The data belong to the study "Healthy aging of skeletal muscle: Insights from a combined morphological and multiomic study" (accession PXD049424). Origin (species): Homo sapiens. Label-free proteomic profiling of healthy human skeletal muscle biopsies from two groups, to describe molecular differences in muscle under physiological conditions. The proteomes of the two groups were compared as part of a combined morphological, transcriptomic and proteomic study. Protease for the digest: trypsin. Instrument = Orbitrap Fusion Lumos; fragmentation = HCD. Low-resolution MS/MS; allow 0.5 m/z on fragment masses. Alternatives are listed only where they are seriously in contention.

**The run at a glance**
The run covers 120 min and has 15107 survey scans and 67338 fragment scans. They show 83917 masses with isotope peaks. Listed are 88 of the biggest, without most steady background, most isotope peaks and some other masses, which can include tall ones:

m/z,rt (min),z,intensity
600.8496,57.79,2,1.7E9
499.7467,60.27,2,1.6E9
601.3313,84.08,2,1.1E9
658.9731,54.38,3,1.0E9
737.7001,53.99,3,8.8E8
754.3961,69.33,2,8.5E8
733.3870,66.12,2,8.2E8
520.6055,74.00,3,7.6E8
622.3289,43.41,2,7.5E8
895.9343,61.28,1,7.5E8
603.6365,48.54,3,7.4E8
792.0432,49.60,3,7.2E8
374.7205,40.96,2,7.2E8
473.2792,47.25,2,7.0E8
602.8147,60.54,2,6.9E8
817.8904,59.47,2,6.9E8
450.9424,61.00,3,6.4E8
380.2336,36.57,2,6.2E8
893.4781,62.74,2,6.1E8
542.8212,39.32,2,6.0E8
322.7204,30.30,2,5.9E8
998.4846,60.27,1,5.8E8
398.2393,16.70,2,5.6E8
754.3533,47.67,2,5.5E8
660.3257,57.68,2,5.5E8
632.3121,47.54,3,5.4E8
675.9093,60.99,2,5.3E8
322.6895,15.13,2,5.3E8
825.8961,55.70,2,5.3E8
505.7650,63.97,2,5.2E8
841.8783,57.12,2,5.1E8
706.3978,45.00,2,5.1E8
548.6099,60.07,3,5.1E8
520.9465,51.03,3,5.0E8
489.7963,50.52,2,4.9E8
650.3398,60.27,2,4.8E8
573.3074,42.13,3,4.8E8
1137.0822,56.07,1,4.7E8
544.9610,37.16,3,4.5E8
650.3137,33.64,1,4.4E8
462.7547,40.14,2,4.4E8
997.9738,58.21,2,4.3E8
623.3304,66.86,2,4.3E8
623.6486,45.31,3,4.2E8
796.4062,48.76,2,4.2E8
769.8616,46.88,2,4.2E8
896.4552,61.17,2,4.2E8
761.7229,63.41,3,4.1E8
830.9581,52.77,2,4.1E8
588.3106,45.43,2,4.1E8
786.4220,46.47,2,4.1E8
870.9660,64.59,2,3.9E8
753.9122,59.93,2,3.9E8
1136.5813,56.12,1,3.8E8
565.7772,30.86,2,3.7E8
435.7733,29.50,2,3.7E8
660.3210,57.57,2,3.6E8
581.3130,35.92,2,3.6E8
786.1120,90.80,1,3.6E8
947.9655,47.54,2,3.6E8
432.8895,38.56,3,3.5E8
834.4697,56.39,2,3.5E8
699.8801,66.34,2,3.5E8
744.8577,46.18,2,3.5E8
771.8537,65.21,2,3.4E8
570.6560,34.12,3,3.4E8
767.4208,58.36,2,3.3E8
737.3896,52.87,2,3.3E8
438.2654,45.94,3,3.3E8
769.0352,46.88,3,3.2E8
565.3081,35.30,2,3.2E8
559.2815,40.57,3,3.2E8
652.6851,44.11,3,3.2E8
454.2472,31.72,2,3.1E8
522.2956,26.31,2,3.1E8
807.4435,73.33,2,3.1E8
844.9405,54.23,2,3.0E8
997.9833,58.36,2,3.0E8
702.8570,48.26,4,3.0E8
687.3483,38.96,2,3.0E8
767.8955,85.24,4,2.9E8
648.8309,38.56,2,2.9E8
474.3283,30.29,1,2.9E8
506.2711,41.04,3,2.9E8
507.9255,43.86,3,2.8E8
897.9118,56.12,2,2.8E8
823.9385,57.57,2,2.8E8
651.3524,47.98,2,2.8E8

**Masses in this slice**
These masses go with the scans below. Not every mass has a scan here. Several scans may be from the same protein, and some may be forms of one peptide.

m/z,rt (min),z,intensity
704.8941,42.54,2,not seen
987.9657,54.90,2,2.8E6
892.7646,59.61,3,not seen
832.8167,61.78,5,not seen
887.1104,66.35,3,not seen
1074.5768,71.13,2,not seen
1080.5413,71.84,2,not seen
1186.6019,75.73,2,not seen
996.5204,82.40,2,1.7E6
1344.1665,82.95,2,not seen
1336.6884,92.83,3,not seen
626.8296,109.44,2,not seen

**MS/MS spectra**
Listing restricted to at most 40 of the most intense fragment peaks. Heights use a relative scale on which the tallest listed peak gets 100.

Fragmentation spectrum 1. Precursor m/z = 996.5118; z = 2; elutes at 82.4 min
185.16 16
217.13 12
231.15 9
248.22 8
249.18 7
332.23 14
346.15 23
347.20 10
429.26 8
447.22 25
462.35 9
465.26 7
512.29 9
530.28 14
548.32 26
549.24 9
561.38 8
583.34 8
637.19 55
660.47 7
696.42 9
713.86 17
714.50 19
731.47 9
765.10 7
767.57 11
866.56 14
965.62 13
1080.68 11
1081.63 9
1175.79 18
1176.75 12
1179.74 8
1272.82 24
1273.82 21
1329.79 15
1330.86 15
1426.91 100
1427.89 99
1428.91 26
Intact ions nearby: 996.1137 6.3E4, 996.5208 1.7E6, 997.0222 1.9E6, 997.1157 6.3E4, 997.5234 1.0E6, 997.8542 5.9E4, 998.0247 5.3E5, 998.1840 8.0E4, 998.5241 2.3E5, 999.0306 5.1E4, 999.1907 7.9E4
Matched peaks: y2 (248.22), y4 (462.35), y5 (561.38), y6 (660.47), y7 (731.47), y11 (1175.79), y12 (1272.82), y12++ (637.19), y13 (1329.79), y14 (1426.91), y14++ (713.86), b2 (217.13), b4 (465.26), y2-NH3 (231.15), b3-H2O (346.15), b4-H2O (447.22), b5-H2O (548.32), b5-H2O iso1 (549.24), y11 iso1 (1176.75), y12 iso1 (1273.82), y13 iso1 (1330.86), y14 iso1 (1427.89)
Rank 1: DTFTTPGPPYALAVVDVTK - 90%

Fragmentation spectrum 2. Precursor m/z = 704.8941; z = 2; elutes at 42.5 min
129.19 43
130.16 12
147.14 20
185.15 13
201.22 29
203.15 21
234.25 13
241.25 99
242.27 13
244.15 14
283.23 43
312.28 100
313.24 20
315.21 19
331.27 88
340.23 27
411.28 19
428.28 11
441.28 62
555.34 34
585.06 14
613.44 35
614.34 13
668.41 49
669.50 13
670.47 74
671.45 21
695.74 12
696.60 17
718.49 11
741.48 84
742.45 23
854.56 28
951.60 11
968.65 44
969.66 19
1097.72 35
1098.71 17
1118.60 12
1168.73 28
Matched peaks: y1 (147.14), y2 (234.25), y3 (331.27), y6 (613.44), y7 (670.47), y8 (741.48), y9 (854.56), y10 (968.65), y11 (1097.72), y12 (1168.73), y12++ (585.06), b2 (241.25), b3 (312.28), b4 (441.28), b5 (555.34), b6 (668.41), y1-H2O (129.19), y10-NH3 (951.60), y6 iso1 (614.34), b6 iso1 (669.50), y7 iso1 (671.45), y8 iso1 (742.45), y10 iso1 (969.66), y11 iso1 (1098.71)
Rank 1: [Formyl]-VLAENLAGPGKPSK - 90%

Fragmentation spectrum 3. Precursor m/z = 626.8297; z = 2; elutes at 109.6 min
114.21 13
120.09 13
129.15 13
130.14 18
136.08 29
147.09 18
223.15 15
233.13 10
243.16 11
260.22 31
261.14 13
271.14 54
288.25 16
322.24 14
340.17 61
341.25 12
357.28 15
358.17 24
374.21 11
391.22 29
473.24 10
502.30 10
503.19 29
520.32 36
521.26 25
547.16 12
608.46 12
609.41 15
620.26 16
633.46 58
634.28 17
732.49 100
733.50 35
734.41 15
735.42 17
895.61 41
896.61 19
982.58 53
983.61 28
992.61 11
Matched peaks: y1 (147.09), y2 (260.22), y3 (391.22), y4 (520.32), y5 (633.46), y6 (732.49), y7 (895.61), y8 (982.58), b2 (271.14), b3 (358.17), b4 (521.26), b5 (620.26), y1-H2O (129.15), y1-NH3 (130.14), y3-NH3 (374.21), y4-H2O (502.30), b3-H2O (340.17), a1 (114.21), a2 or y2-NH3 (243.16), b4-H2O or y4-NH3 (503.19), imm(Y) (136.08), y5 iso1 (634.28), y7 iso1 (896.61), y8 iso1 (983.61)
Rank 1: [Formyl]-IESYVIEMLK - 90%

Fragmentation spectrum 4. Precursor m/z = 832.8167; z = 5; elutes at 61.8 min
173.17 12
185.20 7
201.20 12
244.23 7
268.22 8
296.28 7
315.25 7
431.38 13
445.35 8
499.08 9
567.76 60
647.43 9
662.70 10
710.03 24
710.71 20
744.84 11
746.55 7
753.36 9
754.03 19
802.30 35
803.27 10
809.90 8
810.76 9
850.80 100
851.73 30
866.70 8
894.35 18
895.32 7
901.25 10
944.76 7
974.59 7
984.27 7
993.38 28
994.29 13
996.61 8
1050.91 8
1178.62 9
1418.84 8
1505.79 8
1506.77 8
Matched peaks: y4 (431.38), y6 (647.43), y7 (746.55), y9 (996.61), y9++ (499.08), y13 (1418.84), y13++ (710.03), y15++ (802.30), y16++ (850.80), y17++ (894.35), y18++ (944.76), y19++ (993.38), y20++ (1050.91), y23+++ (810.76), b2 (201.20), b3 (315.25), b12 (1178.62), b16++ (809.90), b17++ (866.70), b18-H2O++ (901.25), a2 (173.17), b15++ or y14++ (753.36), b15 or y14 (1505.79)
Rank 1: AENEAGVGHPSEPTEILSIEDPTSPPSPPLDLHVTDAGRK - 90%

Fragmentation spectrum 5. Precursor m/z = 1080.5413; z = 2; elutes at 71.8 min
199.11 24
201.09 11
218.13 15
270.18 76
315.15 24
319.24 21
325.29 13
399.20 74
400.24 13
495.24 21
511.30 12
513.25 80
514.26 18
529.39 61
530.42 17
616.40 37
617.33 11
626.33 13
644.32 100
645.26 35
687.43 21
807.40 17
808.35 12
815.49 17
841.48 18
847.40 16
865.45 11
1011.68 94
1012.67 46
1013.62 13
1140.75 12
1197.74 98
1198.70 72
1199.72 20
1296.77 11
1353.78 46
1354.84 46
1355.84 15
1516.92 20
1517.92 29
Matched peaks: y2 (218.13), y3 (319.24), y5 (529.39), y6 (616.40), y7 (687.43), y8 (815.49), y10 (1011.68), y11 (1140.75), y12 (1197.74), y13 (1296.77), y14 (1353.78), y15 (1516.92), b2 (199.11), b3 (270.18), b4 (399.20), b5 (513.25), b6 (644.32), b7 (807.40), y2-NH3 (201.09), y5-H2O (511.30), b5-H2O (495.24), b6-H2O (626.33), b8-NH3 (847.40), b4 iso1 (400.24), b5 iso1 (514.26), y5 iso1 (530.42), y6 iso1 (617.33), b6 iso1 (645.26), y10 iso1 (1012.67), y12 iso1 (1198.70), y14 iso1 (1354.84)
Rank 1: [Formyl]-VAAENMYGVGEPVQASPITAK - 85%

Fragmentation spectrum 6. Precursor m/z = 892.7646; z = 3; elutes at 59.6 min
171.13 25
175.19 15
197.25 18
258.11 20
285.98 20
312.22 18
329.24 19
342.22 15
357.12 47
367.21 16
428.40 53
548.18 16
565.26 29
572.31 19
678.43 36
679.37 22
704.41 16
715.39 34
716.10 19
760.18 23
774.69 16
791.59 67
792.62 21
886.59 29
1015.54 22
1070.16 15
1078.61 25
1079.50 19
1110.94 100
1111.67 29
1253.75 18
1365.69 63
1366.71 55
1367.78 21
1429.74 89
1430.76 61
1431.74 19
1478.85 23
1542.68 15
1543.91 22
Matched peaks: y1 (175.19), y4 (572.31), y7 (886.59), y8 (1015.54), y12 (1429.74), y12++ (715.39), y13 (1542.68), y19++ (1110.94), y22++ (1253.75), b2 (171.13), b4 (357.12), a4 (329.24), a5 (428.40), y12 iso1 (1430.76)
Rank 1: VAEGVPTTQ[Deamidated]HLLP[Oxidation]GLMEGQEYSFR - 50%; alternatively VAEGVPTTQ[Deamidated]HLLPGLM[Oxidation]EGQEYSFR - 30%; alternatively VAEGVPTTQHLLPGLM[Oxidation]EGQEYSFR at M+1 - 5%

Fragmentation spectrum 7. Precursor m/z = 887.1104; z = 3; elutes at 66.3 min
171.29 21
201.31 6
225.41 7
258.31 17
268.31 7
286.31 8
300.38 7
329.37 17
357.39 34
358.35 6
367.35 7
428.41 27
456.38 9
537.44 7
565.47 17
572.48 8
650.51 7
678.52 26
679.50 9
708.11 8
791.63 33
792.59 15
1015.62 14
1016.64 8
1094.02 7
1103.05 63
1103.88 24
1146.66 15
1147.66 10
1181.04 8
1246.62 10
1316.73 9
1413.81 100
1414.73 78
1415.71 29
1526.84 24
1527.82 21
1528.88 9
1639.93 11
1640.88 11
Matched peaks: y4 (572.48), y8 (1015.62), y9 (1146.66), y11 (1316.73), y12 (1413.81), y13 (1526.84), y14 (1639.93), y21++ (1181.04), b2 (171.29), b3 (300.38), b4 (357.39), b5 (456.38), a4 (329.37), a5 (428.41), b4 iso1 (358.35), y8 iso1 (1016.64), y9 iso1 (1147.66), y12 iso1 (1414.73), y13 iso1 (1527.82), y14 iso1 (1640.88)
Rank 1: VAEGVPTTQHLLPGLMEGQEYSFR - 90%

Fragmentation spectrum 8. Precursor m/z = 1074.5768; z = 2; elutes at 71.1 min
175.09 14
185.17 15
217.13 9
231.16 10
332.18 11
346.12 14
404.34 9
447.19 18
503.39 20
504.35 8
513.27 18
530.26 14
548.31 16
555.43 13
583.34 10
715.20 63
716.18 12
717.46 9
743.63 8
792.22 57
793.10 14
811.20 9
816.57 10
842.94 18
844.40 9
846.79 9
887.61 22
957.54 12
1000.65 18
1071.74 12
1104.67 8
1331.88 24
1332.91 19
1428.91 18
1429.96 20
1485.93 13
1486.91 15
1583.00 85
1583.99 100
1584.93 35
Against scan 1, this peptide measures about 156.13 Da heavier. Recurring here: scan 1's b2. Shifted by that mass: scan 1's y2 to 404.34 (y3 here), y5 to 717.46 (y6 here), y6 to 816.57 (y7 here), y7 to 887.61 (y8 here), y11 to 1331.88 (y12 here).
Matched peaks: y1 (175.09), y3 (404.34), y4 (503.39), y6 (717.46), y7 (816.57), y8 (887.61), y9 (1000.65), y10 (1071.74), y12 (1331.88), y13 (1428.91), y13++ (715.20), y14 (1485.93), y14++ (743.63), y15 (1583.00), y15++ (792.22), b2 (217.13), b3-H2O (346.12), b4-H2O (447.19), b5-H2O (548.31), y4 iso1 (504.35), y12 iso1 (1332.91), y14 iso1 (1486.91), y15 iso1 (1583.99)
Rank 1: DTFTTPGPPYALAVVDVTKR - 99%

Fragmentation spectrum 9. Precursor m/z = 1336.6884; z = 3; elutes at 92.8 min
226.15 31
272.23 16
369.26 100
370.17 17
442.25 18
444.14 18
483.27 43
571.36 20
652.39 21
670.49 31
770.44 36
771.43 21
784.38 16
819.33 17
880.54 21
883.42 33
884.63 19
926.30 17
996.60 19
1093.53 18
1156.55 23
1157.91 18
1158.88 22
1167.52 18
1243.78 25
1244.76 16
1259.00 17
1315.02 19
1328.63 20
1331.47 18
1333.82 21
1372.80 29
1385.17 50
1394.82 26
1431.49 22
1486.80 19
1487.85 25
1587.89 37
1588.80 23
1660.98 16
Matched peaks: y2 (272.23), y3 (369.26), y4 (483.27), y6 (770.44), y9 (1156.55), y10 (1243.78), y11 (1372.80), y12 (1486.80), y22++ (1259.00), b5 (442.25), b6 (571.36), b7 (670.49), b8 (784.38), b3-H2O (226.15), b11-H2O (1093.53), b7-H2O or y5-NH3 (652.39), y7 or b9 (883.42), y8 or b10 (996.60), y13 or b16 (1587.89), y3 iso1 (370.17), y6 iso1 (771.43), y10 iso1 (1244.76)
Rank 1: ATAVVEVNVLDKPGPPAAFDITDVTNESC[Carbamidomethyl]LLTWNPPR at M+1 - 60%; alternatively ATAVVEVN[Deamidated]VLDKPGPPAAFDITDVTNESC[Carbamidomethyl]LLTWNPPR - 10%; alternatively ATAVVEVNVLDKPGPPAAFDITDVTN[Deamidated]ESC[Carbamidomethyl]LLTWNPPR - 10%

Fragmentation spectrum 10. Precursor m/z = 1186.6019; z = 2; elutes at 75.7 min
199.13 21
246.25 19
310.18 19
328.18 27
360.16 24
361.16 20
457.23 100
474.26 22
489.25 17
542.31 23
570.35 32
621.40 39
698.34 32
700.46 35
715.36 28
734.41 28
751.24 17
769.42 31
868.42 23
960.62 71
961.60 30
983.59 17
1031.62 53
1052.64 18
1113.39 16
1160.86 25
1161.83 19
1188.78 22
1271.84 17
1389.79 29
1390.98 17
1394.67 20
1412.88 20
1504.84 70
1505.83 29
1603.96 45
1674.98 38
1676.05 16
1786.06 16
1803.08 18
Matched peaks: y2 (246.25), y4 (474.26), y5 (621.40), y6 (734.41), y8 (960.62), y9 (1031.62), y12 (1389.79), y13 (1504.84), y14 (1603.96), y15 (1674.98), y16 (1803.08), b2 (199.13), b3 (328.18), b4 (457.23), b5 (570.35), b6 (698.34), b7 (769.42), b8 (868.42), b9 (983.59), b13 (1412.88), b3-H2O (310.18), b13-H2O (1394.67), a5 (542.31), y8 iso1 (961.60), y12 iso1 (1390.98), y13 iso1 (1505.83), y15 iso1 (1676.05)
Rank 1: PTEEIQAVDTQEAPEIFLDVK - 99%

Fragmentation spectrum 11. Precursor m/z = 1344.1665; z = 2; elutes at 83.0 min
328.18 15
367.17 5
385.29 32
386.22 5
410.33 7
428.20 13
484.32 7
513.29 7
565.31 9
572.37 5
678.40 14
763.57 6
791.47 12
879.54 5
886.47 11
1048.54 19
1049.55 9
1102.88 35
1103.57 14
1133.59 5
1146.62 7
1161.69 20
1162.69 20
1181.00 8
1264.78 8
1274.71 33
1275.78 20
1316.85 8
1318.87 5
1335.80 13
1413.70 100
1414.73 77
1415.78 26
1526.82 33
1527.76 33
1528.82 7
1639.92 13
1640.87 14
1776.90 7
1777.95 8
Matched peaks: y4 (572.37), y7 (886.47), y9 (1146.62), y11 (1316.85), y12 (1413.70), y13 (1526.82), y14 (1639.92), y15 (1776.90), y19++ (1102.88), y21++ (1181.00), b3 (328.18), b4 (385.29), b5 (484.32), b10 (1048.54), b11 (1161.69), b12 (1274.71), b4-H2O (367.17), a11 (1133.59), b4 iso1 (386.22), b10 iso1 (1049.55), b12 iso1 (1275.78), y12 iso1 (1414.73), y13 iso1 (1527.76), y14 iso1 (1640.87), y15 iso1 (1777.95)
Rank 1: [Formyl]-VAEGVPTTQHLLPGLMEGQEYSFR - 40%

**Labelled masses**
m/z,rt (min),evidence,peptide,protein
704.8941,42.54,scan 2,[Formyl]-VLAENLAGPGKPSK,TTN
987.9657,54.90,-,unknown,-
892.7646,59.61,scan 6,VAEGVPTTQ[Deamidated]HLLP[Oxidation]GLMEGQEYSFR (modification uncertain),TTN
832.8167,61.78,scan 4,AENEAGVGHPSEPTEILSIEDPTSPPSPPLDLHVTDAGRK,TTN
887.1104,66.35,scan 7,VAEGVPTTQHLLPGLMEGQEYSFR,TTN
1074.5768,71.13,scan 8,DTFTTPGPPYALAVVDVTKR,TTN
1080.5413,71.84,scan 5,[Formyl]-VAAENMYGVGEPVQASPITAK,TTN
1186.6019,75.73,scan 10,PTEEIQAVDTQEAPEIFLDVK,TTN
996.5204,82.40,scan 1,DTFTTPGPPYALAVVDVTK,TTN
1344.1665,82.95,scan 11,[Formyl]-VAEGVPTTQHLLPGLMEGQEYSFR (only a guess),"TTN, if the peptide is right"
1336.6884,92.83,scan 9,ATAVVEVNVLDKPGPPAAFDITDVTNESC[Carbamidomethyl]LLTWNPPR at M+1 (uncertain),"TTN, if the peptide is right"
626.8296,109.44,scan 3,[Formyl]-IESYVIEMLK,TTN

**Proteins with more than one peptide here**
- Scans 1, 2, 3, 4, 5, 6, 7, 8 and 10: 8 peptides of Titin (TTN, Q8WZ42). These scans cover residues 14602-14622, 14784-14804, 14884-14897, 14942-14951, 14960-14983, 15106-15125 and 15187-15226 of its 34350 residues. Scans 9 and 11 may belong here too.